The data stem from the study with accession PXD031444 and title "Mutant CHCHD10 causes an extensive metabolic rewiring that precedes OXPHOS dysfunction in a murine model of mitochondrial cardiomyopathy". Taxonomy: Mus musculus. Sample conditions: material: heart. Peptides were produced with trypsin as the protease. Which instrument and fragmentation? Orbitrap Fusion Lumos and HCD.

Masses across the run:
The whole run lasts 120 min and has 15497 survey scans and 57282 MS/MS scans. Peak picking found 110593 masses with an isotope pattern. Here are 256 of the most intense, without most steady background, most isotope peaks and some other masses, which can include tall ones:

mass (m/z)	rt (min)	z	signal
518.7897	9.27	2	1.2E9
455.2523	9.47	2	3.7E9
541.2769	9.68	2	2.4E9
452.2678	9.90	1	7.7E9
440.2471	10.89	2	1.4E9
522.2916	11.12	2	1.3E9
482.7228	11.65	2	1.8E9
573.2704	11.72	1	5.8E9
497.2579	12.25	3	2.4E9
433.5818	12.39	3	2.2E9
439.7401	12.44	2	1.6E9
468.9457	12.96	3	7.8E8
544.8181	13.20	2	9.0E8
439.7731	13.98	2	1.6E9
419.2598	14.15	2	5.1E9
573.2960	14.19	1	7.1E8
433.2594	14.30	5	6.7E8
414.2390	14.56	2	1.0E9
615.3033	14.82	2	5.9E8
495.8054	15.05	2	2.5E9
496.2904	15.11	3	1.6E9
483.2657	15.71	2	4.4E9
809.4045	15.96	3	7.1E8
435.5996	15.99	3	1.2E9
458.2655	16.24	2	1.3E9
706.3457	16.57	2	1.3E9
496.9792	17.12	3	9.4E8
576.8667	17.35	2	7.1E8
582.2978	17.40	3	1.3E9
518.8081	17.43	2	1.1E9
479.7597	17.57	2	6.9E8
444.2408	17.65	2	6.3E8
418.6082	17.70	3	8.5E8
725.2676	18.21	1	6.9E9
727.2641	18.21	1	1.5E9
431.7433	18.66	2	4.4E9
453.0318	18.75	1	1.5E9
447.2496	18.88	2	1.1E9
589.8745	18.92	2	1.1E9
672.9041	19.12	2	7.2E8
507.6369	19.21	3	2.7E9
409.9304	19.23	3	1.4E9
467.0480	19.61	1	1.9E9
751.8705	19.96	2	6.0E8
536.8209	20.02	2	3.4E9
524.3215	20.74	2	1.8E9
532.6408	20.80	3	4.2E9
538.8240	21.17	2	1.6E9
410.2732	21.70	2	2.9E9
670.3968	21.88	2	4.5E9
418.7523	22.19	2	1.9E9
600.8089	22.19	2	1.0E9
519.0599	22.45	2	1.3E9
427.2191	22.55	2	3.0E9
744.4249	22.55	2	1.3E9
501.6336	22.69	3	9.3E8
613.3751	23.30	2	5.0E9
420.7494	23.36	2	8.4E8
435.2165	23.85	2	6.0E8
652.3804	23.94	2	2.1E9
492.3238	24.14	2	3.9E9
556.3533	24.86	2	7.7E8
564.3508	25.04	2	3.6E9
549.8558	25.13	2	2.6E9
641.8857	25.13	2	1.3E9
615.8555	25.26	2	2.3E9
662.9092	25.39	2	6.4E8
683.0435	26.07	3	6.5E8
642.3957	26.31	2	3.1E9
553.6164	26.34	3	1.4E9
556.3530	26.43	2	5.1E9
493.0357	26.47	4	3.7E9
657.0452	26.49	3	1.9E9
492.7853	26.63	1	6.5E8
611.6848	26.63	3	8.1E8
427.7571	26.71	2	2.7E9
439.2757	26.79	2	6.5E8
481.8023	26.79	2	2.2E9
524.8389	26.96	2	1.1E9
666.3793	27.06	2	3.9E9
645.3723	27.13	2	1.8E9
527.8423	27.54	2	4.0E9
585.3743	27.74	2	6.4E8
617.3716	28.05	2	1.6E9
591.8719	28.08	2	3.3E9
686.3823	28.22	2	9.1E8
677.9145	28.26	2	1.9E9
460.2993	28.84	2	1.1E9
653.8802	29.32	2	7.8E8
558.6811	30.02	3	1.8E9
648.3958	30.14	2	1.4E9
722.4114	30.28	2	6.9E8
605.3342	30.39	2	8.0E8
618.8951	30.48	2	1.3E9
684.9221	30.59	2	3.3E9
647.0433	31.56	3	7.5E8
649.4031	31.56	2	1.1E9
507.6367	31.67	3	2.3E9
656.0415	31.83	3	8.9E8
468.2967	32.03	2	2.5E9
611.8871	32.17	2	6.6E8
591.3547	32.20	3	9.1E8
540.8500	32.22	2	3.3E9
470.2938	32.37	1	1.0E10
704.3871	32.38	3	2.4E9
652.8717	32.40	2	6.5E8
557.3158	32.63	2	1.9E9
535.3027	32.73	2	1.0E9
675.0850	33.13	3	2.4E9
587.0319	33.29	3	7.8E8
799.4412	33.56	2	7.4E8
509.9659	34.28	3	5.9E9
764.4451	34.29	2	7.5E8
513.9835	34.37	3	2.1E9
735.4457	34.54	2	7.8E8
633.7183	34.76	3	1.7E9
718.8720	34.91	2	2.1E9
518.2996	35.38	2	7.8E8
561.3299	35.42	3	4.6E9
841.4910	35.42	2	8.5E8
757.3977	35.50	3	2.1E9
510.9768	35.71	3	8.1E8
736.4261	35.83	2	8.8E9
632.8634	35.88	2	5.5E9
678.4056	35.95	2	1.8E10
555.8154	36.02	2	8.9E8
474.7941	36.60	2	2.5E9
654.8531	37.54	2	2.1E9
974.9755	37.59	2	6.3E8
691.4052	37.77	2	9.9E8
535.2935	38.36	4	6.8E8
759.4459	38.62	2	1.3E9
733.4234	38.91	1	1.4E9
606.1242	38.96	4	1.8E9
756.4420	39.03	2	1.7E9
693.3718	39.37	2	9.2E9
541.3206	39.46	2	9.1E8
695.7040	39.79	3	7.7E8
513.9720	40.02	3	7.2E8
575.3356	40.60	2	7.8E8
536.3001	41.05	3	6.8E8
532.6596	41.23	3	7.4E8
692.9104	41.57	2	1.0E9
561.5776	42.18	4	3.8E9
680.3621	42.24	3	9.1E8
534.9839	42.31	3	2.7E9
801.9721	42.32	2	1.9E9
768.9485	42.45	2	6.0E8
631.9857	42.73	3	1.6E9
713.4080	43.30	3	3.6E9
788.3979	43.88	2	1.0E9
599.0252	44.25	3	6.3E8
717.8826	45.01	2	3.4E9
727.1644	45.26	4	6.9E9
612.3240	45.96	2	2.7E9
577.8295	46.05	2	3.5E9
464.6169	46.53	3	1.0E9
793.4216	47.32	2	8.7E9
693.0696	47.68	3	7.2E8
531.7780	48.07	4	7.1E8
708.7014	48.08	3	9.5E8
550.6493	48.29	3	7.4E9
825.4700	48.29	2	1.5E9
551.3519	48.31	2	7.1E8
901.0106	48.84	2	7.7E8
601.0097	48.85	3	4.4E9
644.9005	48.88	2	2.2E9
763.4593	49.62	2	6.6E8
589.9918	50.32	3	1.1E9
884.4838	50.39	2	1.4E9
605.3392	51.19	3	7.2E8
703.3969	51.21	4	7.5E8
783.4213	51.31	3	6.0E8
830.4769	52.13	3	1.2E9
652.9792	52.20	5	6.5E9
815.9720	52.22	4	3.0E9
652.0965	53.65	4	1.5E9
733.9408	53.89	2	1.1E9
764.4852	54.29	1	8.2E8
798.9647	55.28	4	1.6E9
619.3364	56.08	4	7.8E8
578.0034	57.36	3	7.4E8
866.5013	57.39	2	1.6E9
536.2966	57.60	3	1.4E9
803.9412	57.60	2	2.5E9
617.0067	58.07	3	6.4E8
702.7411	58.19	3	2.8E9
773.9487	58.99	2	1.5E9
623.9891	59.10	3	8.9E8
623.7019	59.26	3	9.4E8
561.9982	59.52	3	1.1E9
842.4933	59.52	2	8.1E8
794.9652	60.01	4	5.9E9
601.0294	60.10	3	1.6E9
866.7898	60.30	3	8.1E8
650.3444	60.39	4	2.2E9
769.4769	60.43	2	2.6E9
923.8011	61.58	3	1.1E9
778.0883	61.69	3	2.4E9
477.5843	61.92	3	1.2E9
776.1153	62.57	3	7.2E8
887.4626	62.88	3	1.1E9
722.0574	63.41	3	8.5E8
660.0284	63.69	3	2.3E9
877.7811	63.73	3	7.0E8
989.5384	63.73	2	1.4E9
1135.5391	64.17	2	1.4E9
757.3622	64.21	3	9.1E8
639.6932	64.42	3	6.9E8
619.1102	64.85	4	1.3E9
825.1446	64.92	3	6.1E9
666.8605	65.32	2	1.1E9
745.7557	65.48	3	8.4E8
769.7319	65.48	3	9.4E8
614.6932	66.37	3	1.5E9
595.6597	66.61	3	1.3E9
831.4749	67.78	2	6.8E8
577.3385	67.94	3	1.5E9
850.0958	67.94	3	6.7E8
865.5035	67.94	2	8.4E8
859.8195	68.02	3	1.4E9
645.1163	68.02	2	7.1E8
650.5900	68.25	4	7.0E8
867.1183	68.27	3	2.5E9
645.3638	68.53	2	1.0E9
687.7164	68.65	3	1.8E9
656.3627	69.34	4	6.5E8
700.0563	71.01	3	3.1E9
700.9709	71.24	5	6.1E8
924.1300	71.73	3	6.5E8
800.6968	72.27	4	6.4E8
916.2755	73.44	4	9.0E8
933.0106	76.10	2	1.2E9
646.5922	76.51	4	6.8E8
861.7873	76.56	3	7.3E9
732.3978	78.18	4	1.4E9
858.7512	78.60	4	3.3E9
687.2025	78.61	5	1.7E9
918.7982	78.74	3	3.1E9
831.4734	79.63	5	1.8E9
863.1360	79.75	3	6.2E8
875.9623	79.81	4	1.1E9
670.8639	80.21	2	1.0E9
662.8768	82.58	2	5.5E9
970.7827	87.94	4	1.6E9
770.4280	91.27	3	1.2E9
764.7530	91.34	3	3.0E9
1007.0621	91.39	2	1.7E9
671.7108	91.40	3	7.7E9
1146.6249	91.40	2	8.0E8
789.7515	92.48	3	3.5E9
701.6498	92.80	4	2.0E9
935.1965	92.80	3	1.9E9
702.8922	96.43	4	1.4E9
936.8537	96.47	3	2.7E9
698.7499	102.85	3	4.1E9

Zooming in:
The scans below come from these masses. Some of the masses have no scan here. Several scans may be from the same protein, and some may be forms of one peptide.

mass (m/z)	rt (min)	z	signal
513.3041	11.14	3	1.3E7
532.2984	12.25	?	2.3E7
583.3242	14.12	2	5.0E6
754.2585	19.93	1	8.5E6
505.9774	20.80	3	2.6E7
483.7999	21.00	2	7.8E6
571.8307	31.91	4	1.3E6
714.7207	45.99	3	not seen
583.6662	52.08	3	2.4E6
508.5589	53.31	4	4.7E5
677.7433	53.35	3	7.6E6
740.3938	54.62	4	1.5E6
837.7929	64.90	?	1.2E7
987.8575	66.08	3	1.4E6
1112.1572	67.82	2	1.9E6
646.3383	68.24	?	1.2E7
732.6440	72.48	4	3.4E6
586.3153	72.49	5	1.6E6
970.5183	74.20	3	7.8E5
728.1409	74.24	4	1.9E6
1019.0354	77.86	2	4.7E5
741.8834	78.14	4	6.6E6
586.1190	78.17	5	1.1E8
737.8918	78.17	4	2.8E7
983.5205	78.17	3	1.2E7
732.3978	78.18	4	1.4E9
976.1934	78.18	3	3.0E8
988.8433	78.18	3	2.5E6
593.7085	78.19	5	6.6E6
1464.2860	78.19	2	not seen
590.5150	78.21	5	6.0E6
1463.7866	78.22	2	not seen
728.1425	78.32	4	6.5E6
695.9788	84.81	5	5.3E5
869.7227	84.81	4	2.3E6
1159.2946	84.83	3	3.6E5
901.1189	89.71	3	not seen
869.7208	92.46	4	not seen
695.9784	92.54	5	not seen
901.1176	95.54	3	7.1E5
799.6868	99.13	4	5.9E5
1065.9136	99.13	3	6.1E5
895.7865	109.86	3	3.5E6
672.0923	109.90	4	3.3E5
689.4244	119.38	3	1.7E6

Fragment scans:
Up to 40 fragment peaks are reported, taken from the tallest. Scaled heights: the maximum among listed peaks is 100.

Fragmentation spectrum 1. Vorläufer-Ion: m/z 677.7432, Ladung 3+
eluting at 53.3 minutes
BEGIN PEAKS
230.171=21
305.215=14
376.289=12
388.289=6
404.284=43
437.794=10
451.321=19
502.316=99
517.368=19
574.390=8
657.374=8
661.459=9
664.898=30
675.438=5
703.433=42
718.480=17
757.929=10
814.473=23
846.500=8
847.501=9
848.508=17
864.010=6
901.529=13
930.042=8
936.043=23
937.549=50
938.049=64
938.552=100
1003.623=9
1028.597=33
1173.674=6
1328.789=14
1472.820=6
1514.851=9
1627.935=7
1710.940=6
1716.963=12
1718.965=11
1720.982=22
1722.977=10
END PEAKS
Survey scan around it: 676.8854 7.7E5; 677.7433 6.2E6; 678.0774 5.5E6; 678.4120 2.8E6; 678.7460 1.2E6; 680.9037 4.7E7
What each peak is: 305.215 whole tag; 376.289 a1; 404.284 b1; 437.794 y5++; 451.321 y1; 502.316 y6++; 517.368 b2; 574.390 b3; 657.374 b9++; 661.459 y3; 664.898 y9++; 675.438 a4; 703.433 b4; 718.480 y4; 757.929 y11++; 814.473 y12++; 1003.623 y6; 1028.597 b7; 1328.789 y9; 1514.851 y11; 1627.935 y12
Peptide candidates:
1. [+304.2071]-VIGEPIDERGPIK[+304.2071] (99%)

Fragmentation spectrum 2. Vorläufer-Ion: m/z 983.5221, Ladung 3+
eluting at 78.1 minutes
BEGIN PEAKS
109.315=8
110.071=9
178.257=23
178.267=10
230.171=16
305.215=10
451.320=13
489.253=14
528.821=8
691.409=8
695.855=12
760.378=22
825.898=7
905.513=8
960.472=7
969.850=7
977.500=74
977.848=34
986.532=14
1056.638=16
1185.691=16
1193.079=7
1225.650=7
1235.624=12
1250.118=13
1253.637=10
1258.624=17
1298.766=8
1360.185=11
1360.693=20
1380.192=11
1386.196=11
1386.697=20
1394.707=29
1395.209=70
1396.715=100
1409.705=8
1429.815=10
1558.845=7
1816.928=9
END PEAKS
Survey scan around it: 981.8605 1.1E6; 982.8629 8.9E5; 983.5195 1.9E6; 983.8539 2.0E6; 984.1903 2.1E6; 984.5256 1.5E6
What each peak is: no assignments
Peptide candidates: unassigned

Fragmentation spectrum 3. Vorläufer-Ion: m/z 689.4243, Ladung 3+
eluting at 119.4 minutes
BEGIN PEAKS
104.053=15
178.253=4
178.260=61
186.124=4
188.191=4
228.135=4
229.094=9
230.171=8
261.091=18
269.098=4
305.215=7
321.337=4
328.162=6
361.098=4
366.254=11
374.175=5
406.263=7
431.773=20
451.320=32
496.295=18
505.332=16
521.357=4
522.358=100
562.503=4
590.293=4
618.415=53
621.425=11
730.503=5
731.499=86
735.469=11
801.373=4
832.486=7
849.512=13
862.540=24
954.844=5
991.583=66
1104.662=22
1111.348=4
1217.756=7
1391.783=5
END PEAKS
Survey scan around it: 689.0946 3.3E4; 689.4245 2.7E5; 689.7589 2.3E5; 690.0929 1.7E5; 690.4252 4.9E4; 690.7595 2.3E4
What each peak is: 104.053 Imm-M; 228.135 internal IN; 229.094 internal NN; 261.091 internal ME; 305.215 whole tag; 328.162 internal NNV; 374.175 internal IME; 406.263 b1; 451.320 y1; 505.332 b2; 522.358 y2; 618.415 b3; 621.425 y3; 731.499 b4; 735.469 y4; 832.486 y5-NH3; 849.512 y5; 862.540 b5; 991.583 b6; 1104.662 b7; 1217.756 b8
Peptide candidates:
1. [+304.2071]-TVLIMELINNVAK[+304.2071] (99%)

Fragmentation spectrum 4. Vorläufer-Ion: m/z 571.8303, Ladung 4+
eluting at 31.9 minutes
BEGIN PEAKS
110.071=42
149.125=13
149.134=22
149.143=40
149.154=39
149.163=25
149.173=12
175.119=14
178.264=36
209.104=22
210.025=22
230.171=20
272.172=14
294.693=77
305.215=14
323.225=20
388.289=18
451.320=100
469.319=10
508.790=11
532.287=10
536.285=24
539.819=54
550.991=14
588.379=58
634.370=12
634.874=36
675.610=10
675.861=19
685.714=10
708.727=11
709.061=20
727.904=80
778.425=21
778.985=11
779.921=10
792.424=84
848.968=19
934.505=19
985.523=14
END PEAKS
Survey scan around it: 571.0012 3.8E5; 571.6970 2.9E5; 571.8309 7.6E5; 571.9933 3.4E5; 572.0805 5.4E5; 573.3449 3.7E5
What each peak is: 110.071 Imm-H; 294.693 y2++; 305.215 whole tag; 451.320 y1; 469.319 b3++; 508.790 y6++; 588.379 y2; 634.874 b6++; 727.904 b8++; 792.424 b9++; 848.968 b10++
Peptide candidates:
1. [+304.2071]-VK[+304.2071]TSEDADELHK[+304.2071] (99%)

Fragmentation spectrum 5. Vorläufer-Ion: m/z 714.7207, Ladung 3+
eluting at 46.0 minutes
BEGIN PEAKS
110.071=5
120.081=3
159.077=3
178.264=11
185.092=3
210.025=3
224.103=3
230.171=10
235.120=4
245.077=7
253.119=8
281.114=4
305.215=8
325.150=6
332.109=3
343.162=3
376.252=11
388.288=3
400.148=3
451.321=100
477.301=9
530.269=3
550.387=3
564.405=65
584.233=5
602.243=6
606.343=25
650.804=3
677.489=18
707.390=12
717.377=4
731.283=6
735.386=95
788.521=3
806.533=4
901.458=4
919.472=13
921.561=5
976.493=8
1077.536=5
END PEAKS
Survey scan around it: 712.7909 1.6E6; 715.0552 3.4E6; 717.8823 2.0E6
What each peak is: 159.077 internal GT; 185.092 internal PS; 245.077 internal DE; 305.215 whole tag; 332.109 internal SDE; 343.162 internal PSGT; 376.252 b1; 451.321 y1; 477.301 b2; 564.405 y2; 606.343 b3; 677.489 y3; 707.390 a4; 717.377 b4-H2O; 735.386 b4; 788.521 y4-H2O; 806.533 y4; 901.458 b6-H2O; 919.472 b6; 921.561 y5; 976.493 b7; 1077.536 b8
Peptide candidates:
1. [+304.2071]-ATEEPSGTGSDELIK[+304.2071] (99%)

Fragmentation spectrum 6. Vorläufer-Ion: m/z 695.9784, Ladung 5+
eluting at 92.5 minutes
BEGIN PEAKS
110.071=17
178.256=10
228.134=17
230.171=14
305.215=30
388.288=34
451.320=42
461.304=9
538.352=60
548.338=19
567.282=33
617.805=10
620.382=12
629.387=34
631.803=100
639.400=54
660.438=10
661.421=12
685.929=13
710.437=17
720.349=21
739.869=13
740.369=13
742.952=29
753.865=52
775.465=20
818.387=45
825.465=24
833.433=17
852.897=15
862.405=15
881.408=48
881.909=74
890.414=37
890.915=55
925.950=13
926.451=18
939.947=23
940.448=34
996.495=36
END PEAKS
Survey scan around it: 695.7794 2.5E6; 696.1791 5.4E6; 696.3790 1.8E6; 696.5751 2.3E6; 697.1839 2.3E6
What each peak is: 110.071 Imm-H; 228.134 internal IN; 305.215 whole tag; 451.320 y1; 538.352 y2; 548.338 internal K[+304.2071]D; 567.282 b7++; 620.382 y6-H2O++; 629.387 y6++; 631.803 b8++; 639.400 y3; 660.438 internal NLK[+304.2071]; 661.421 internal LK[+304.2071]D; 685.929 y7++; 710.437 y4; 720.349 b4; 742.952 y8++; 753.865 b10++; 775.465 internal NLK[+304.2071]D; 818.387 b11++; 825.465 y5; 833.433 b5; 852.897 b12-H2O++; 881.408 b13-H2O++; 881.909 b13-H2O++ isotope; 890.414 b13++; 890.915 b13++ isotope; 939.947 b14++; 940.448 b14++ isotope; 996.495 b6
Peptide candidates:
1. [+304.2071]-EGNDLYHEMIESGVINLK[+304.2071]DATSK[+304.2071] (99%)

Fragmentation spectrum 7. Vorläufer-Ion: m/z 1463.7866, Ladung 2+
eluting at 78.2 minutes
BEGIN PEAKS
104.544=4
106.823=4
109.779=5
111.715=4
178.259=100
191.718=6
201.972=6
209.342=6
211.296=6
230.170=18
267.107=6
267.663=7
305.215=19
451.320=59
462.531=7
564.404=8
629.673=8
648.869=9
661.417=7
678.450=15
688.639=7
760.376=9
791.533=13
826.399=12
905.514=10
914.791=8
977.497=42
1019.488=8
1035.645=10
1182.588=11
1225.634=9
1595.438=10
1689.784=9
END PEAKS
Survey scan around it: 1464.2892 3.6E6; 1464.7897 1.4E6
What each peak is: 305.215 whole tag; 451.320 y1; 564.404 y2; 661.417 y3-NH3; 678.450 y3; 760.376 b10++; 791.533 y4; 977.497 b6
Peptide candidates:
1. [+304.2071]-TREGNDLYHEMIESGVINLK[+304.2071] (90%)

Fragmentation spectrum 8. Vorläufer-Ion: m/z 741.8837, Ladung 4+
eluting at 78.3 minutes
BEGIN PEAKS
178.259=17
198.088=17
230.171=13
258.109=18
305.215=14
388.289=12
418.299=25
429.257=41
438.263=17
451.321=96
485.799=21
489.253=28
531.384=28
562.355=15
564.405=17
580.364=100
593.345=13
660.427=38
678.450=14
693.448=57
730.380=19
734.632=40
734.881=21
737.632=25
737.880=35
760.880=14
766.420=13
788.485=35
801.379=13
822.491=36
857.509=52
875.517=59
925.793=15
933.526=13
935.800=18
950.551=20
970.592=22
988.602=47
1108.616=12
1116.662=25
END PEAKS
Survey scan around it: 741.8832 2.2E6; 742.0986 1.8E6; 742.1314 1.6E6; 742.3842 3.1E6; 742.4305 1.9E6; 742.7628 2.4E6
What each peak is: 305.215 whole tag; 451.321 y1; 489.253 b6++; 564.405 y2; 678.450 y3; 737.632 parent-NH3++++; 737.880 parent-NH3++++ isotope
Peptide candidates:
1. [+304.2071]-TREGNDLYHEMIESGVINLK[+304.2071] with a calcium ion in place of two protons (+37.947 Da); the site is not settled (40%)

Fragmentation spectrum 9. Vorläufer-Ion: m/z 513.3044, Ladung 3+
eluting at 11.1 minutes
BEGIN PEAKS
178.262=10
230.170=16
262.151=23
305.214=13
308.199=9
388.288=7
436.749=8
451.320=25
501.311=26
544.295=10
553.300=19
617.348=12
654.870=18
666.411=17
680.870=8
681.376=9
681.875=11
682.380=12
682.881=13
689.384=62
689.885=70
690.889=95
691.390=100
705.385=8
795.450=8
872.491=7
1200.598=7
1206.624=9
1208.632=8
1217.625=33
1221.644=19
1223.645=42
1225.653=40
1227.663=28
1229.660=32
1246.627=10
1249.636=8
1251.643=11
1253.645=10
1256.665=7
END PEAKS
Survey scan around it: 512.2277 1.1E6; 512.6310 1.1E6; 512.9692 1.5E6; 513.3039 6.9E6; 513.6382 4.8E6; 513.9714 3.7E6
What each peak is: 305.214 whole tag; 308.199 b3++; 436.749 b5++; 451.320 y1; 501.311 b2-NH3; 544.295 b7++; 666.411 y3; 795.450 y4; 872.491 b5
Peptide candidates:
1. [+304.2071]-RGPQESQK[+304.2071] (90%)

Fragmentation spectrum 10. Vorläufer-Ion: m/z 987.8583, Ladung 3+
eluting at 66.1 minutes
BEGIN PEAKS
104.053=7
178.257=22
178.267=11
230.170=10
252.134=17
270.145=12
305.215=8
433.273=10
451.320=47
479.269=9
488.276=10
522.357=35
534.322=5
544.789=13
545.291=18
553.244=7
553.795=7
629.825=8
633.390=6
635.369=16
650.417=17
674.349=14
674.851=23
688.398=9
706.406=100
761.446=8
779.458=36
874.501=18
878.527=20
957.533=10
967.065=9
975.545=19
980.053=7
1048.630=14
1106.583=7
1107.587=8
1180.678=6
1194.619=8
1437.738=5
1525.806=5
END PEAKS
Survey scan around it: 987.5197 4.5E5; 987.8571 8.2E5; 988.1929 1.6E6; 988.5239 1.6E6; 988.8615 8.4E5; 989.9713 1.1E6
What each peak is: 104.053 Imm-M; 252.134 internal TAP-H2O; 270.145 internal TAP; 305.215 whole tag; 433.273 b1; 451.320 y1; 522.357 y2; 534.322 b2; 633.390 y3-NH3; 635.369 b3; 650.417 y3; 688.398 b4-H2O; 706.406 b4; 761.446 y4-H2O; 779.458 y4; 874.501 b6; 878.527 y5; 957.533 b7-H2O; 975.545 b7; 1048.630 y7; 1106.583 b8; 1107.587 b8 isotope
Peptide candidates:
1. [+304.2071]-QTTAPATMSTAASGTTMGLVEQAK[+304.2071] (99%)

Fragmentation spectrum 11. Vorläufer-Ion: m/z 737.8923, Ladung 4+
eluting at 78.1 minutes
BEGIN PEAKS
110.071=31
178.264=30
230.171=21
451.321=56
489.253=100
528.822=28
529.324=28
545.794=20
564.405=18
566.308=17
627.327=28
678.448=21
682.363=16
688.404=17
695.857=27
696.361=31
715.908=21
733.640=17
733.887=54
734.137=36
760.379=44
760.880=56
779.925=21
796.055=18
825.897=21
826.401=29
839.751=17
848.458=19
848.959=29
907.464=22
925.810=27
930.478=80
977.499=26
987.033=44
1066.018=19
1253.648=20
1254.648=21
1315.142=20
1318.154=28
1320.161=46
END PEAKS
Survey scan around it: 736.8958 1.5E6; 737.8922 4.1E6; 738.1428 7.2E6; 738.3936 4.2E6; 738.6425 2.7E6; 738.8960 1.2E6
Relative to scan 7, this peptide measures about 21.98 Da heavier. Recurring here: that scan's b6, b10++, y1, y2 and y3.
What each peak is: 110.071 Imm-H; 451.321 y1; 489.253 b6++; 545.794 b7++; 564.405 y2; 627.327 b8++; 678.448 y3; 695.857 b9++; 696.361 y15+++; 733.640 parent-NH3++++; 733.887 parent-NH3++++ isotope; 734.137 parent-NH3++++ 2nd isotope; 760.379 b10++; 760.880 b10++ isotope; 779.925 y11++; 825.897 b11++; 826.401 b11++ isotope; 848.458 y12++; 848.959 y12++ isotope; 977.499 b6; 1253.648 b8; 1254.648 b8 isotope
Peptide candidates:
1. [+304.2071]-TREGNDLYHEMIESGVINLK[+304.2071] + a sodium ion in place of a proton (+21.982 Da) (site open) (90%)

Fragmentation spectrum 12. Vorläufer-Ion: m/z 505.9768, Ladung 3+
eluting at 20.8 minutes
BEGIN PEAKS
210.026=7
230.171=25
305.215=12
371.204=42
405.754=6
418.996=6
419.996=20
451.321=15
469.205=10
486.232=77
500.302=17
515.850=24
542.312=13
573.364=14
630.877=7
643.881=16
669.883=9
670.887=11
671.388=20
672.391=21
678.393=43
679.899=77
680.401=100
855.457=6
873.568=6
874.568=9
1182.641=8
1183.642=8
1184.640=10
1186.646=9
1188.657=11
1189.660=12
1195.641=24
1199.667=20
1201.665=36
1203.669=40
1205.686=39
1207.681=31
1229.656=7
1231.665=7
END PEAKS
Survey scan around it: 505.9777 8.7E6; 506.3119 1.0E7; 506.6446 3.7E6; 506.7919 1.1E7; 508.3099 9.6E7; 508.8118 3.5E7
What each peak is: 305.215 whole tag; 371.204 b3; 451.321 y1; 469.205 b4-NH3; 486.232 b4; 500.302 parent-NH3+++; 515.850 y3++; 573.364 y4++; 630.877 y5++
Peptide candidates:
1. RVDDFK[+304.2071]K[+304.2071] (99%)

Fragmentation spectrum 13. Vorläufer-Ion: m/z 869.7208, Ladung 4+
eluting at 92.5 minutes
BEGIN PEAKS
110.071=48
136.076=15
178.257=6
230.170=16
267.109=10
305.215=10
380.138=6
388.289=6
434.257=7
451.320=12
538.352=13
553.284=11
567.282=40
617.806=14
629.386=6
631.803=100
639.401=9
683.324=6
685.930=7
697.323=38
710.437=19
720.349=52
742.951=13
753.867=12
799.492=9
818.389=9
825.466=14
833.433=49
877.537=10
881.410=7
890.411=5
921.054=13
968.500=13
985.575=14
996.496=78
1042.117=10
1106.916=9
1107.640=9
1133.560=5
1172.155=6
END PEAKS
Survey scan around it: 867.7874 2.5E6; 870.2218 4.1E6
The same neutral mass as scan 6, at another charge and at about the same time. The peaks in common include scan 6's y1, y2, y3, y4, y5, y6++, y7++ and y8++.
What each peak is: 110.071 Imm-H; 136.076 Imm-Y; 267.109 internal HE; 305.215 whole tag; 434.257 b1; 451.320 y1; 538.352 y2; 567.282 b7++; 629.386 y6++; 631.803 b8++; 639.401 y3; 685.930 y7++; 697.323 b9++; 710.437 y4; 720.349 b4; 742.951 y8++; 753.867 b10++; 799.492 y9++; 818.389 b11++; 825.466 y5; 833.433 b5; 877.537 y11++; 881.410 b13-H2O++; 890.411 b13++; 921.054 y12++; 968.500 a6; 985.575 y13++; 996.496 b6; 1042.117 y14++; 1107.640 y15++; 1133.560 b7; 1172.155 y16++
Peptide candidates:
1. [+304.2071]-EGNDLYHEMIESGVINLK[+304.2071]DATSK[+304.2071] (99%)

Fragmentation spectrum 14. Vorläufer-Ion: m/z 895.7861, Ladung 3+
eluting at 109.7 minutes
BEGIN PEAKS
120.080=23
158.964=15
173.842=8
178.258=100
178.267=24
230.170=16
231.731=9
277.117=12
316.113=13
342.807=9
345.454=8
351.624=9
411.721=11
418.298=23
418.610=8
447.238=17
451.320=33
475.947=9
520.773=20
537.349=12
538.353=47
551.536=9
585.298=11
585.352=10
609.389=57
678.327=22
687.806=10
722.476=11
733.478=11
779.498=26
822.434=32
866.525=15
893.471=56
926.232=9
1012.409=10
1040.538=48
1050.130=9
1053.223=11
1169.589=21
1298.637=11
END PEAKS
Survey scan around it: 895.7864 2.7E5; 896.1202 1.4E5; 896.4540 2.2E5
What each peak is: 120.080 Imm-F; 277.117 internal FE; 316.113 internal EEG; 418.298 b1; 451.320 y1; 538.353 y2; 609.389 y3; 722.476 y4; 779.498 y5; 822.434 b5; 866.525 y6; 893.471 b6; 1040.538 b7; 1169.589 b8; 1298.637 b9
Peptide candidates:
1. [+304.2071]-LGMTDAFEEGMADFSGIASK[+304.2071] (99%)

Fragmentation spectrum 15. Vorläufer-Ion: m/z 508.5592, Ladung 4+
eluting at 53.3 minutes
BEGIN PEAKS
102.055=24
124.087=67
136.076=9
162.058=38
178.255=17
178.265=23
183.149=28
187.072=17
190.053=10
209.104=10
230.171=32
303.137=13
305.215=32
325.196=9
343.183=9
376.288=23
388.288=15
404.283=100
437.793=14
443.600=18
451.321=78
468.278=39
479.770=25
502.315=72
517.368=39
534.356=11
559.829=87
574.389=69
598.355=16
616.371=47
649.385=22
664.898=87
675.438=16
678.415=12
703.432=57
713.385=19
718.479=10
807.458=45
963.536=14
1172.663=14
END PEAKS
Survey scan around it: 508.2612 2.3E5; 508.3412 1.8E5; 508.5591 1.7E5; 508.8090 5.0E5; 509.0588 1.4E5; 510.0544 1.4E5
The same neutral mass as scan 1, at another charge and at about the same time. The peaks in common include scan 1's b2, b3, b4, y1, y4, y5++, y6++ and y9++.
What each peak is: 102.055 Imm-E; 187.072 internal GE; 305.215 whole tag; 376.288 a1; 404.283 b1; 437.793 y5++; 443.600 y9+++; 451.321 y1; 502.315 y6++; 517.368 b2; 559.829 y7++; 574.389 b3; 616.371 y8++; 664.898 y9++; 675.438 a4; 703.432 b4; 718.479 y4
Peptide candidates:
1. [+304.2071]-VIGEPIDERGPIK[+304.2071] (99%)

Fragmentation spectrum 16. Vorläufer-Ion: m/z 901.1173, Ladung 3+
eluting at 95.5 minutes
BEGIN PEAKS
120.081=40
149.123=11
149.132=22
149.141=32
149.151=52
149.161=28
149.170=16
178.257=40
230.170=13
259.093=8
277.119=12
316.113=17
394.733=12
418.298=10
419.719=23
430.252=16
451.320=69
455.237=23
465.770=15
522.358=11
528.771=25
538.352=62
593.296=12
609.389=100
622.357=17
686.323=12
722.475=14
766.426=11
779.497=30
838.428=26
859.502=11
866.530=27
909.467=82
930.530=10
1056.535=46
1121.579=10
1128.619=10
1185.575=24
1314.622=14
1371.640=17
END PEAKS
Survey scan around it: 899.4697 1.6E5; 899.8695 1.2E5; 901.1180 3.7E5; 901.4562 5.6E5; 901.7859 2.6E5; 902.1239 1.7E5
Relative to scan 14, this peptide measures about 15.99 Da heavier. Recurring here: scan 14's b1, y1, y2, y3, y4, y5 and y6. Shifted by that mass: that scan's b5 to 838.428, b6 to 909.467, b7 to 1056.535, b8 to 1185.575, b9 to 1314.622.
What each peak is: 120.081 Imm-F; 259.093 internal EE; 277.119 internal FE; 316.113 internal EEG; 418.298 b1; 451.320 y1; 538.352 y2; 609.389 y3; 622.357 b3; 722.475 y4; 779.497 y5; 838.428 b5; 866.530 y6; 909.467 b6; 1056.535 b7; 1121.579 b8-CH4SO; 1128.619 y8; 1185.575 b8; 1314.622 b9; 1371.640 b10
Peptide candidates:
1. [+304.2071]-LGM[+15.9949]TDAFEEGMADFSGIASK[+304.2071] (99%)

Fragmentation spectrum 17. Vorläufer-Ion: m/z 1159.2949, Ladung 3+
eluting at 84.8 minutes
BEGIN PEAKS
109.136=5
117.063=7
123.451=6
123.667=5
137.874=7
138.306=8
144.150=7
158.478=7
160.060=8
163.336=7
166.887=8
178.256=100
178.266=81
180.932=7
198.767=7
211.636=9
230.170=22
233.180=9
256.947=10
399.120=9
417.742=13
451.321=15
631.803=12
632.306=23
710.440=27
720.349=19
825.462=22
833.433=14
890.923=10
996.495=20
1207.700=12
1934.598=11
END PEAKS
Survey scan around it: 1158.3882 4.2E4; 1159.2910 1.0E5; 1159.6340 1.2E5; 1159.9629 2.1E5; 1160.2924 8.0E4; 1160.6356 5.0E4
The same neutral mass as scan 6, at another charge, but 8 min earlier. Shared peaks include scan 6's b4, b5, b6, b8++, y1, y4 and y5.
What each peak is: 451.321 y1; 631.803 b8++; 710.440 y4; 720.349 b4; 825.462 y5; 833.433 b5; 996.495 b6
Peptide candidates:
1. [+304.2071]-EGNDLYHEMIESGVINLK[+304.2071]DATSK[+304.2071] (90%)

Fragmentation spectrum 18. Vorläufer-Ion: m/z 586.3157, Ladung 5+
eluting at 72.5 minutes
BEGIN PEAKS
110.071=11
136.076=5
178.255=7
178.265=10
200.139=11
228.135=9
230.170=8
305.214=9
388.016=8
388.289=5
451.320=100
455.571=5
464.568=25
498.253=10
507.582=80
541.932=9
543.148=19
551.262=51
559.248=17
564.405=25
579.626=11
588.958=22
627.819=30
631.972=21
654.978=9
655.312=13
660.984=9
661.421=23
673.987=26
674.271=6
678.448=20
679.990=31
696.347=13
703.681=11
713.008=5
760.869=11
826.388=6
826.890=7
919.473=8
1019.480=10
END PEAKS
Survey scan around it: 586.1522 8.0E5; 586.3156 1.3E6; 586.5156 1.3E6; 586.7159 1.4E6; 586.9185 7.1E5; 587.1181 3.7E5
Against scan 7, this peptide measures about 0.98 Da heavier. Shared peaks include that scan's y1, y2 and y3. Shifted by that mass, divided by the ion's charge: scan 7's b10++ to 760.869.
What each peak is: 110.071 Imm-H; 136.076 Imm-Y; 200.139 internal IN-CO; 228.135 internal IN; 305.214 whole tag; 451.320 y1; 464.568 b9+++; 507.582 b10+++; 551.262 b11+++; 564.405 y2; 588.958 b12+++; 627.819 b8++; 631.972 b13+++; 660.984 b14+++; 661.421 y3-NH3; 678.448 y3; 679.990 b15+++; 696.347 b9++; 713.008 b16+++; 760.869 b10++; 826.388 b11++; 826.890 b11++ isotope; 1019.480 b15++
Peptide candidates:
1. [+304.2071]-TREGN[+0.9840]DLYHEMIESGVINLK[+304.2071] (90%)

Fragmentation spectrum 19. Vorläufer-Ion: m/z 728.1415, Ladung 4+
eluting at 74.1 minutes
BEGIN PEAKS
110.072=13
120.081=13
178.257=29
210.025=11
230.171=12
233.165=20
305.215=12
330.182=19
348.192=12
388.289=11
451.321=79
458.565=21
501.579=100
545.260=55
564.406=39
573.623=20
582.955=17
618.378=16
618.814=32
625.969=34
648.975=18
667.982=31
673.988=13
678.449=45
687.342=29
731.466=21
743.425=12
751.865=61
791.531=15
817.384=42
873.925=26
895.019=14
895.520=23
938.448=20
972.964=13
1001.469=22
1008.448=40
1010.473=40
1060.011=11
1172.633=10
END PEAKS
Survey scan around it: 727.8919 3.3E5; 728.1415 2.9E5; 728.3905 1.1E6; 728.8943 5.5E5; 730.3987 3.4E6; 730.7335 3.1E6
Relative to scan 7, this peptide measures about 17.02 Da lighter. Recurring here: scan 7's y1, y2, y3 and y4. Moved by the same mass, divided by the ion's charge: that scan's b10++ to 751.865.
What each peak is: 110.072 Imm-H; 305.215 whole tag; 451.321 y1; 458.565 b9+++; 501.579 b10+++; 545.260 b11+++; 564.406 y2; 582.955 b12+++; 618.814 b8++; 625.969 b13+++; 673.988 b15+++; 678.449 y3; 687.342 b9++; 751.865 b10++; 791.531 y4; 817.384 b11++; 873.925 b12++; 938.448 b13++; 972.964 b14-H2O++; 1001.469 b15-H2O++; 1010.473 b15++; 1060.011 b16++
Peptide candidates:
1. [+304.2071]-TREGN[-17.0265]DLYHEMIESGVINLK[+304.2071] (65%)

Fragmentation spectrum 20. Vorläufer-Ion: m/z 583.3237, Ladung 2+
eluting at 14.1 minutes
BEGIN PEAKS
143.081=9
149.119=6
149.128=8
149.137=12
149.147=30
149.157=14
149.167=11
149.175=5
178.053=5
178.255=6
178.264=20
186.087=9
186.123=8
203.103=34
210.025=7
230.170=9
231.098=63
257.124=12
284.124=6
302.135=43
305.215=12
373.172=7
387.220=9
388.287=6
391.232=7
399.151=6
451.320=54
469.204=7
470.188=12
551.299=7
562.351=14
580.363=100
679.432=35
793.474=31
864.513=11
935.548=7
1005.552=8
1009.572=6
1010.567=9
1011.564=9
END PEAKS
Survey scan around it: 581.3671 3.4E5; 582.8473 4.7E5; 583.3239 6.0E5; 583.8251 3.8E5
What each peak is: 143.081 internal AA; 186.087 internal AN; 203.103 a2; 231.098 b2; 257.124 internal AAN; 284.124 b3-H2O; 302.135 b3; 305.215 whole tag; 373.172 b4; 451.320 y1; 469.204 b5-H2O; 470.188 b5-NH3; 562.351 y2-H2O; 580.363 y2; 679.432 y3; 793.474 y4; 864.513 y5; 935.548 y6
Peptide candidates:
1. TEAANVEK[+304.2071] (99%)

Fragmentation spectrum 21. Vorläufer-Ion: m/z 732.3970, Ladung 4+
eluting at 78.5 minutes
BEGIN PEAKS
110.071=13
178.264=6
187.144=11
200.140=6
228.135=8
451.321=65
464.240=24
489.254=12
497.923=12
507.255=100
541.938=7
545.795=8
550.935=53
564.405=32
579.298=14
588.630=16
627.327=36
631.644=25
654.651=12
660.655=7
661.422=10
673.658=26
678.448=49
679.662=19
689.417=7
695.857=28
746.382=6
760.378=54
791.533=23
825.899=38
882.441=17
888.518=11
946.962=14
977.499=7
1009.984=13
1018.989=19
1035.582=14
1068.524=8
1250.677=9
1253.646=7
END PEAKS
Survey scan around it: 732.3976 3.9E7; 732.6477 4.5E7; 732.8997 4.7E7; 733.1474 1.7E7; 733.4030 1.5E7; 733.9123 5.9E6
Same neutral mass as scan 7, at another charge and at about the same time. The peaks in common include scan 7's b6, b10++, y1, y2, y3 and y4.
What each peak is: 110.071 Imm-H; 200.140 internal IN-CO; 228.135 internal IN; 451.321 y1; 464.240 b9+++; 489.254 b6++; 507.255 b10+++; 545.795 b7++; 550.935 b11+++; 564.405 y2; 588.630 b12+++; 627.327 b8++; 631.644 b13+++; 660.655 b14+++; 661.422 y3-NH3; 678.448 y3; 679.662 b15+++; 695.857 b9++; 760.378 b10++; 791.533 y4; 825.899 b11++; 882.441 b12++; 946.962 b13++; 977.499 b6; 1009.984 b15-H2O++; 1018.989 b15++; 1068.524 b16++; 1253.646 b8
Peptide candidates:
1. [+304.2071]-TREGNDLYHEMIESGVINLK[+304.2071] (99%)

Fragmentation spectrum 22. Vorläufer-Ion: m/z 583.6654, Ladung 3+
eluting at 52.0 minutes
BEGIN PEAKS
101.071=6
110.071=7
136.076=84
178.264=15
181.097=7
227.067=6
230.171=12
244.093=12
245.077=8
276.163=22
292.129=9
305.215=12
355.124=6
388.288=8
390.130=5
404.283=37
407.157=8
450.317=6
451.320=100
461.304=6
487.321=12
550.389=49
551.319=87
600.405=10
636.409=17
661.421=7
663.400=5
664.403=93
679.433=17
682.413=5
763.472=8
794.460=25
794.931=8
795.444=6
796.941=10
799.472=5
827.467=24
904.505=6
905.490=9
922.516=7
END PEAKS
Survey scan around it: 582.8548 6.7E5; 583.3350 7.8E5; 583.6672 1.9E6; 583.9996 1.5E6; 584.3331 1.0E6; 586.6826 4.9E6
What each peak is: 101.071 Imm-Q; 136.076 Imm-Y; 227.067 internal DE-H2O; 244.093 internal QD; 245.077 internal DE; 292.129 internal YQ; 305.215 whole tag; 404.283 b1; 407.157 internal YQD; 451.320 y1; 487.321 b2-CH4SO; 550.389 y2; 551.319 b2; 600.405 b3-CH4SO; 636.409 a3; 661.421 y3-H2O; 664.403 b3; 679.433 y3; 763.472 b4-CH4SO; 794.460 y4; 799.472 a4; 827.467 b4; 904.505 y5-H2O; 905.490 y5-NH3; 922.516 y5
Peptide candidates:
1. [+304.2071]-VM[+15.9949]IYQDEVK[+304.2071] (99%)

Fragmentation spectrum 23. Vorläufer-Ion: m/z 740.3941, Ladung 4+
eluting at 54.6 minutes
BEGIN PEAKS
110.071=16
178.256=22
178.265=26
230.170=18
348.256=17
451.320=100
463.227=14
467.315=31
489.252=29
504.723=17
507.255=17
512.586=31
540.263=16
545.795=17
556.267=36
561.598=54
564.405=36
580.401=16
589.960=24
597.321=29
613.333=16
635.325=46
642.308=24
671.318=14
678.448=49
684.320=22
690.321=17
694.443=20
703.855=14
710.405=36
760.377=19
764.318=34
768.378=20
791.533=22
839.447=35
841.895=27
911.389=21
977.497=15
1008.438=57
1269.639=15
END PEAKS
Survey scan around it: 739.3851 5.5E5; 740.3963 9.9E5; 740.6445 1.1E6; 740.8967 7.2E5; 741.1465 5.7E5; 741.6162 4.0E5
What each peak is: no assignments
Peptide candidates: unknown

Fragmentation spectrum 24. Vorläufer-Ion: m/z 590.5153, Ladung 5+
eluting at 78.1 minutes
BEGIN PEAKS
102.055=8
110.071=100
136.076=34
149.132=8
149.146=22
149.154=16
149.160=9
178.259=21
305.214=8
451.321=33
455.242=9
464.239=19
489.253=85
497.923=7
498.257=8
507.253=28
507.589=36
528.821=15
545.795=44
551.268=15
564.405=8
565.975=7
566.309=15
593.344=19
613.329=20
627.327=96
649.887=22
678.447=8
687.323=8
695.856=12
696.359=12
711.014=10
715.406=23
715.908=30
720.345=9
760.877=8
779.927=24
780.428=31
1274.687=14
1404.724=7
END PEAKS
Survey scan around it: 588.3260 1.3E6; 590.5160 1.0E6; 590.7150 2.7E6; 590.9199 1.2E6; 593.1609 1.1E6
Same neutral mass as scan 11, at another charge and at about the same time. Shared peaks include that scan's b7++, b8++, b9++, y1, y2, y3, y11++ and y15+++.
What each peak is: 102.055 Imm-E; 110.071 Imm-H; 136.076 Imm-Y; 305.214 whole tag; 451.321 y1; 464.239 b9+++; 489.253 b6++; 507.253 b10+++; 507.589 b10+++ isotope; 545.795 b7++; 564.405 y2; 565.975 y12+++; 566.309 y12+++ isotope; 593.344 y8++; 627.327 b8++; 649.887 y9++; 678.447 y3; 695.856 b9++; 696.359 y15+++; 715.406 y10++; 715.908 y10++ isotope; 779.927 y11++; 780.428 y11++ isotope
Peptide candidates:
1. [+304.2071]-TREGNDLYHEMIESGVINLK[+304.2071] + a sodium ion in place of a proton (+21.982 Da) (site open) (90%)

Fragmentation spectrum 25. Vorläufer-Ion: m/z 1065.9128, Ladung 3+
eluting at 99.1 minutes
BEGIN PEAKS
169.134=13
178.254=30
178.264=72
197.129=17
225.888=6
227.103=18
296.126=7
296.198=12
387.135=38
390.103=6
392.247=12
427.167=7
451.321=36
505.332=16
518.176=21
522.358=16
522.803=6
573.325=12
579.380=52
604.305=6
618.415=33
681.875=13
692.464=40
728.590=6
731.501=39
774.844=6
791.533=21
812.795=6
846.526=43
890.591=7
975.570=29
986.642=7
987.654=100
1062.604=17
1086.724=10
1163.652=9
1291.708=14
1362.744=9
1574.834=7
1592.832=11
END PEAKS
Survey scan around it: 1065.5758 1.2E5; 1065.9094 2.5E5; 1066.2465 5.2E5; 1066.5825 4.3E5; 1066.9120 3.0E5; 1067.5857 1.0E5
What each peak is: 169.134 internal VP-CO; 197.129 internal VP; 227.103 internal EP; 296.198 internal VPV; 387.135 internal PEC[+57.0215]; 392.247 b1; 451.321 y1; 505.332 b2; 518.176 internal PEC[+57.0215]M; 522.358 y2; 579.380 y3; 618.415 b3; 692.464 y4; 731.501 b4; 791.533 y5; 846.526 b5; 975.570 b6; 987.654 y7; 1062.604 b7; 1086.724 y8; 1163.652 b8; 1291.708 b9; 1362.744 b10; 1574.834 b12-H2O; 1592.832 b12
Peptide candidates:
1. [+304.2071]-SILIDESTQATEPEC[+57.0215]MVPVVLGAK[+304.2071] (99%)

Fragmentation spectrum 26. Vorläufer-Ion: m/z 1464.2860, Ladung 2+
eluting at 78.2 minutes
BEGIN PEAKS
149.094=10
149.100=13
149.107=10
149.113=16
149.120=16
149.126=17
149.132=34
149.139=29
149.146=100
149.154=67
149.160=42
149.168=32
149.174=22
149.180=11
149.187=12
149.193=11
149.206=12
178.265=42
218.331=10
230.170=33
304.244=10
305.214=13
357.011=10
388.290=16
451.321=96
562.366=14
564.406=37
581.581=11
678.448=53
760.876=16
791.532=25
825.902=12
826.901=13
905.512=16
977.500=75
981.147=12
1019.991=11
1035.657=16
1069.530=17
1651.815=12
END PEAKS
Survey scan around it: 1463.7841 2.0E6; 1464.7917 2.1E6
What each peak is: 305.214 whole tag; 451.321 y1; 562.366 b2; 564.406 y2; 678.448 y3; 791.532 y4; 825.902 b11++; 977.500 b6
Peptide candidates:
1. [+304.2071]-TREGNDLYHEMIESGVINLK[+304.2071] isolated at M+1 (90%)

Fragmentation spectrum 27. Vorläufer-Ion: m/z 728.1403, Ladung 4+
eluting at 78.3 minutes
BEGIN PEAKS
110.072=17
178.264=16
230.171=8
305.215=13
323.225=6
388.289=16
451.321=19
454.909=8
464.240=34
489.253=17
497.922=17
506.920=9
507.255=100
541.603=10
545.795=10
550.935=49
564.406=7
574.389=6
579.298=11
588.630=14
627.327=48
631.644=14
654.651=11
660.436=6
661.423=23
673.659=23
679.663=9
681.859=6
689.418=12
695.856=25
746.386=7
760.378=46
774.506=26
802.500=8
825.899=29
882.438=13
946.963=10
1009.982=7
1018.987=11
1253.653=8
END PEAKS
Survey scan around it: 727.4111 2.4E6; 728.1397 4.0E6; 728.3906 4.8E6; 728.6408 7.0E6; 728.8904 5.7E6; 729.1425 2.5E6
Against scan 7, this peptide measures about 17.03 Da lighter. Recurring here: scan 7's b10++, y1 and y2. Shifted by that mass: scan 7's y3 to 661.423, y4 to 774.506.
What each peak is: 110.072 Imm-H; 305.215 whole tag; 451.321 y1; 464.240 b9+++; 489.253 b6++; 507.255 b10+++; 545.795 b7++; 550.935 b11+++; 564.406 y2; 588.630 b12+++; 627.327 b8++; 631.644 b13+++; 661.423 y3; 679.663 b15+++; 695.856 b9++; 760.378 b10++; 774.506 y4; 825.899 b11++; 882.438 b12++; 946.963 b13++; 1009.982 b15-H2O++; 1018.987 b15++; 1253.653 b8
Peptide candidates:
1. [+304.2071]-TREGNDLYHEMIESGVIN[-17.0265]LK[+304.2071] (75%)

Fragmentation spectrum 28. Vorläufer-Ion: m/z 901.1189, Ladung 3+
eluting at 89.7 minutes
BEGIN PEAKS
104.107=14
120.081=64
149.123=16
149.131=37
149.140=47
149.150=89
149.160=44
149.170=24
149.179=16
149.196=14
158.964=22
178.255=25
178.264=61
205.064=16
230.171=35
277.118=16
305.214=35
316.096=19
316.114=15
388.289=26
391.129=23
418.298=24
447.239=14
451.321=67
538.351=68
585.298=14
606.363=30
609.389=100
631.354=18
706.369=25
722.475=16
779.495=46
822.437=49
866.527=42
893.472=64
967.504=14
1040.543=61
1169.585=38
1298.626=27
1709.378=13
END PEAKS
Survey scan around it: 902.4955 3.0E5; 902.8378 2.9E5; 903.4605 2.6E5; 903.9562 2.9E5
Same precursor as scan 16, but 6 min earlier. A modification may sit on another residue here, which would move the fragments between the two sites. Shared peaks include that scan's b1, y1, y2, y3, y4, y5 and y6.
What each peak is: 120.081 Imm-F; 205.064 internal GM[+15.9949]; 277.118 internal FE; 305.214 whole tag; 316.114 internal EEG; 391.129 internal GM[+15.9949]AD; 418.298 b1; 451.321 y1; 538.351 y2; 606.363 b3; 609.389 y3; 722.475 y4; 779.495 y5; 822.437 b5; 866.527 y6; 893.472 b6; 1040.543 b7; 1169.585 b8; 1298.626 b9
Peptide candidates:
1. [+304.2071]-LGMTDAFEEGM[+15.9949]ADFSGIASK[+304.2071] (99%)

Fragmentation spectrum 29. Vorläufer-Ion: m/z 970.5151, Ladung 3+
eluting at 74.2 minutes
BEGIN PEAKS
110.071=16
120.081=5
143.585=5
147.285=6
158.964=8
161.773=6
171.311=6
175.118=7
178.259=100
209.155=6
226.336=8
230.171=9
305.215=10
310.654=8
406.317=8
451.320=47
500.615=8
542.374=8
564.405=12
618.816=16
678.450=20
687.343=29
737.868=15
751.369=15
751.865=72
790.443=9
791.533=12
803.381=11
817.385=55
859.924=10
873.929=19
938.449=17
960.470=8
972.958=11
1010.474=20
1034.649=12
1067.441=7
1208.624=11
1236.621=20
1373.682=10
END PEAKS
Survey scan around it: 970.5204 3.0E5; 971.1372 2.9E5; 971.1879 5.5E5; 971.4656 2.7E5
Relative to scan 7, this peptide measures about 17.04 Da lighter. The peaks in common include that scan's y1, y2, y3 and y4. Shifted by that mass, divided by the ion's charge: scan 7's b6 to 960.470, b10++ to 751.865.
What each peak is: 110.071 Imm-H; 305.215 whole tag; 451.320 y1; 564.405 y2; 618.816 b8++; 678.450 y3; 687.343 b9++; 751.865 b10++; 791.533 y4; 817.385 b11++; 873.929 b12++; 938.449 b13++; 960.470 b6; 972.958 b14-H2O++; 1010.474 b15++; 1034.649 y7; 1208.624 a8; 1236.621 b8; 1373.682 b9
Peptide candidates:
1. [+304.2071]-TREGN[-17.0265]DLYHEMIESGVINLK[+304.2071] (65%)

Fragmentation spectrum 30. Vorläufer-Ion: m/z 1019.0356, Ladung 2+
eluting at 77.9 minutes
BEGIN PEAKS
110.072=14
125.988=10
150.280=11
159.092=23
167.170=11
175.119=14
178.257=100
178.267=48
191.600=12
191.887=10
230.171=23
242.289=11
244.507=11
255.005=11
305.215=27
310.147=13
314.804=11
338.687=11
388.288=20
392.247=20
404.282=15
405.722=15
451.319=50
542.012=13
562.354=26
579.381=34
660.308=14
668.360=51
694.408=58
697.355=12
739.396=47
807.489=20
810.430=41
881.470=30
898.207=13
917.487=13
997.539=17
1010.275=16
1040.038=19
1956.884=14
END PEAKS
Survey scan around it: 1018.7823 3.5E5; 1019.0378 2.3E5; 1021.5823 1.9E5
What each peak is: no assignments
Peptide candidates: unassigned

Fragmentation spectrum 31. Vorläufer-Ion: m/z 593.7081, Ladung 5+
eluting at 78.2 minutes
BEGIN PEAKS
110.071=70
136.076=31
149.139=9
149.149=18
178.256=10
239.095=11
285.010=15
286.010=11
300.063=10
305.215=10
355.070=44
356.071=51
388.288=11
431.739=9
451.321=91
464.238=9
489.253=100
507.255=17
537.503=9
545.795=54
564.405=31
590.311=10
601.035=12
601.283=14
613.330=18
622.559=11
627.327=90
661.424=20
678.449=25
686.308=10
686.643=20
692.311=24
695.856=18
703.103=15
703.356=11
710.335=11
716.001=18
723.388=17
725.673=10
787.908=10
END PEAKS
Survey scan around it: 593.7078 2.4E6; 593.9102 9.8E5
Against scan 21, the neutral mass is about 37.95 Da heavier. Recurring here: that scan's b7++, b8++, b9++, b9+++, b10+++, y1, y2 and y3. Moved by the same mass, divided by the ion's charge: that scan's b15+++ to 692.311.
What each peak is: 110.071 Imm-H; 136.076 Imm-Y; 305.215 whole tag; 431.739 b5++; 451.321 y1; 464.238 b9+++; 489.253 b6++; 507.255 b10+++; 545.795 b7++; 564.405 y2; 627.327 b8++; 661.424 y3-NH3; 678.449 y3; 692.311 b15+++; 695.856 b9++; 723.388 y10++; 787.908 y11++
Peptide candidates:
1. [+304.2071]-TREGNDLYHEMIESGVINLK[+304.2071] and a calcium ion in place of two protons (+37.947 Da), position not fixed by the fragments (90%)

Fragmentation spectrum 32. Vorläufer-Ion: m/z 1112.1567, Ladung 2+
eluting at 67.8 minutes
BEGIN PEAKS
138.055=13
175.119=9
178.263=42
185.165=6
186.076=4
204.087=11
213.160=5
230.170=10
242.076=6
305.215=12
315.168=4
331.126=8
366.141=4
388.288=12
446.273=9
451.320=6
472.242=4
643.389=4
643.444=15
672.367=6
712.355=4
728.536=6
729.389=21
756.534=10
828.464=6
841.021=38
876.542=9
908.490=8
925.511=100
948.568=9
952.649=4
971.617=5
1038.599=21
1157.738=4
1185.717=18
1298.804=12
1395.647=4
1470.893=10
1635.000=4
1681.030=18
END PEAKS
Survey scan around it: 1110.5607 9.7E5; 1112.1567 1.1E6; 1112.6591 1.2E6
What each peak is: 175.119 y1; 185.165 a2; 213.160 b2; 305.215 whole tag; 331.126 internal DSGA; 446.273 y4; 472.242 b5; 643.444 internal PIK[+304.2071]; 672.367 y6; 712.355 y7-NH3; 729.389 y7; 756.534 internal PIK[+304.2071]I; 828.464 y8; 841.021 y13++; 876.542 y14++; 908.490 y9-NH3; 925.511 y9; 948.568 y16++; 952.649 internal PIK[+304.2071]IPV; 1038.599 y10; 1185.717 b9; 1298.804 b10; 1470.893 y11; 1681.030 y13
Peptide candidates:
1. VLDSGAPIK[+304.2071]IPVGPETLGR (99%)

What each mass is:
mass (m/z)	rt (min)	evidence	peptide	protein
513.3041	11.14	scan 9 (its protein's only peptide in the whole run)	[+304.2071]-RGPQESQK[+304.2071]	Fbxo40 (rests on one peptide)
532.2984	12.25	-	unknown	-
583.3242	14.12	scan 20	TEAANVEK[+304.2071]	Upf1
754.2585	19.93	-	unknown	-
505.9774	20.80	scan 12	RVDDFK[+304.2071]K[+304.2071]	Cavin1
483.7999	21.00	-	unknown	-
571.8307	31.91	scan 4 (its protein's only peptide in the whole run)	[+304.2071]-VK[+304.2071]TSEDADELHK[+304.2071]	Nup50 (rests on one peptide)
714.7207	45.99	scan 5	[+304.2071]-ATEEPSGTGSDELIK[+304.2071]	Cavin1
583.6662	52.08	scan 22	[+304.2071]-VM[+15.9949]IYQDEVK[+304.2071]	Cavin1
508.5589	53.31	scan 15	[+304.2071]-VIGEPIDERGPIK[+304.2071]	Atp5f1b
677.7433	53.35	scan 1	[+304.2071]-VIGEPIDERGPIK[+304.2071]	Atp5f1b
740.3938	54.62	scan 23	unknown	-
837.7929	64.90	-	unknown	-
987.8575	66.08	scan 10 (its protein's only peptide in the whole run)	[+304.2071]-QTTAPATMSTAASGTTMGLVEQAK[+304.2071]	Camk2b (rests on one peptide)
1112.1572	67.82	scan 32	VLDSGAPIK[+304.2071]IPVGPETLGR	Atp5f1b
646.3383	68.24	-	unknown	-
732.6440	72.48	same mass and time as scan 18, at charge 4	[+304.2071]-TREGN[+0.9840]DLYHEMIESGVINLK[+304.2071]	Atp5f1b
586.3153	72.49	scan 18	[+304.2071]-TREGN[+0.9840]DLYHEMIESGVINLK[+304.2071]	Atp5f1b
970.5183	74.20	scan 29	[+304.2071]-TREGN[-17.0265]DLYHEMIESGVINLK[+304.2071] (uncertain)	Atp5f1b, if the peptide is right
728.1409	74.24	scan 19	[+304.2071]-TREGN[-17.0265]DLYHEMIESGVINLK[+304.2071] (uncertain)	Atp5f1b, if the peptide is right
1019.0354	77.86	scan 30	unknown	-
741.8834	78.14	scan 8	[+304.2071]-TREGNDLYHEMIESGVINLK[+304.2071] plus a calcium ion in place of two protons (+37.947 Da), site not determined (only a guess)	Atp5f1b, if the peptide is right
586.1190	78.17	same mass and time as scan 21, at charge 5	[+304.2071]-TREGNDLYHEMIESGVINLK[+304.2071]	Atp5f1b
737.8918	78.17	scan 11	[+304.2071]-TREGNDLYHEMIESGVINLK[+304.2071] and a sodium ion in place of a proton (+21.982 Da), position not fixed by the fragments	Atp5f1b
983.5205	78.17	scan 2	unknown	-
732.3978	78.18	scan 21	[+304.2071]-TREGNDLYHEMIESGVINLK[+304.2071]	Atp5f1b
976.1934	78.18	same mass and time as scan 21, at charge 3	[+304.2071]-TREGNDLYHEMIESGVINLK[+304.2071]	Atp5f1b
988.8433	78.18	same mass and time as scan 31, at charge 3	[+304.2071]-TREGNDLYHEMIESGVINLK[+304.2071] plus a calcium ion in place of two protons (+37.947 Da), site not determined	Atp5f1b
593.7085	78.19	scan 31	[+304.2071]-TREGNDLYHEMIESGVINLK[+304.2071] + a calcium ion in place of two protons (+37.947 Da) (site open)	Atp5f1b
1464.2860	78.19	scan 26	[+304.2071]-TREGNDLYHEMIESGVINLK[+304.2071] isolated at M+1	Atp5f1b
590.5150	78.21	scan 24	[+304.2071]-TREGNDLYHEMIESGVINLK[+304.2071] plus a sodium ion in place of a proton (+21.982 Da), site not determined	Atp5f1b
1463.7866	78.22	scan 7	[+304.2071]-TREGNDLYHEMIESGVINLK[+304.2071]	Atp5f1b
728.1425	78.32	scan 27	[+304.2071]-TREGNDLYHEMIESGVIN[-17.0265]LK[+304.2071] (uncertain)	Atp5f1b, if the peptide is right
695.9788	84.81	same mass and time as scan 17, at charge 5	[+304.2071]-EGNDLYHEMIESGVINLK[+304.2071]DATSK[+304.2071]	Atp5f1b
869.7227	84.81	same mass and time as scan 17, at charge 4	[+304.2071]-EGNDLYHEMIESGVINLK[+304.2071]DATSK[+304.2071]	Atp5f1b
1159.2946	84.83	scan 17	[+304.2071]-EGNDLYHEMIESGVINLK[+304.2071]DATSK[+304.2071]	Atp5f1b
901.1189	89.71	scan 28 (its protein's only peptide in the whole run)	[+304.2071]-LGMTDAFEEGM[+15.9949]ADFSGIASK[+304.2071]	a variant or close relative of Serpinb6c (rests on one peptide)
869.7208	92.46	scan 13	[+304.2071]-EGNDLYHEMIESGVINLK[+304.2071]DATSK[+304.2071]	Atp5f1b
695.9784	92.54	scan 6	[+304.2071]-EGNDLYHEMIESGVINLK[+304.2071]DATSK[+304.2071]	Atp5f1b
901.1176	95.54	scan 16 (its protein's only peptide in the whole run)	[+304.2071]-LGM[+15.9949]TDAFEEGMADFSGIASK[+304.2071]	a variant or close relative of Serpinb6c (rests on one peptide)
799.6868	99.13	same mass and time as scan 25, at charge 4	[+304.2071]-SILIDESTQATEPEC[+57.0215]MVPVVLGAK[+304.2071]	Upf1
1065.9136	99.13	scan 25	[+304.2071]-SILIDESTQATEPEC[+57.0215]MVPVVLGAK[+304.2071]	Upf1
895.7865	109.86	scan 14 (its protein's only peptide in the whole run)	[+304.2071]-LGMTDAFEEGMADFSGIASK[+304.2071]	a variant or close relative of Serpinb6c (rests on one peptide)
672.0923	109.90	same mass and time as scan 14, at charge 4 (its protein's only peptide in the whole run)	[+304.2071]-LGMTDAFEEGMADFSGIASK[+304.2071]	a variant or close relative of Serpinb6c (rests on one peptide)
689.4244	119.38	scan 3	[+304.2071]-TVLIMELINNVAK[+304.2071]	Atp5f1b

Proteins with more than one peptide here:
- Scans 1, 3, 6, 7, 11, 13, 15, 17, 18, 21, 24, 26, 31 and 32: 5 peptides of ATP synthase F(1) complex catalytic subunit beta, mitochondrial (Atp5f1b, P56480). These scans cover residues 125-143, 147-159, 213-225 and 240-264 of its 529 residues. Scans 8, 19, 27 and 29 may belong here too.
- Scans 5, 12 and 22: 3 peptides of Caveolae-associated protein 1 (Cavin1, O54724). These scans cover residues 33-47, 155-163 and 230-236 of its 392 residues.
- Scans 20 and 25: 2 peptides of Regulator of nonsense transcripts 1 (Upf1, Q9EPU0). These scans cover residues 638-661 and 774-781 of its 1124 residues.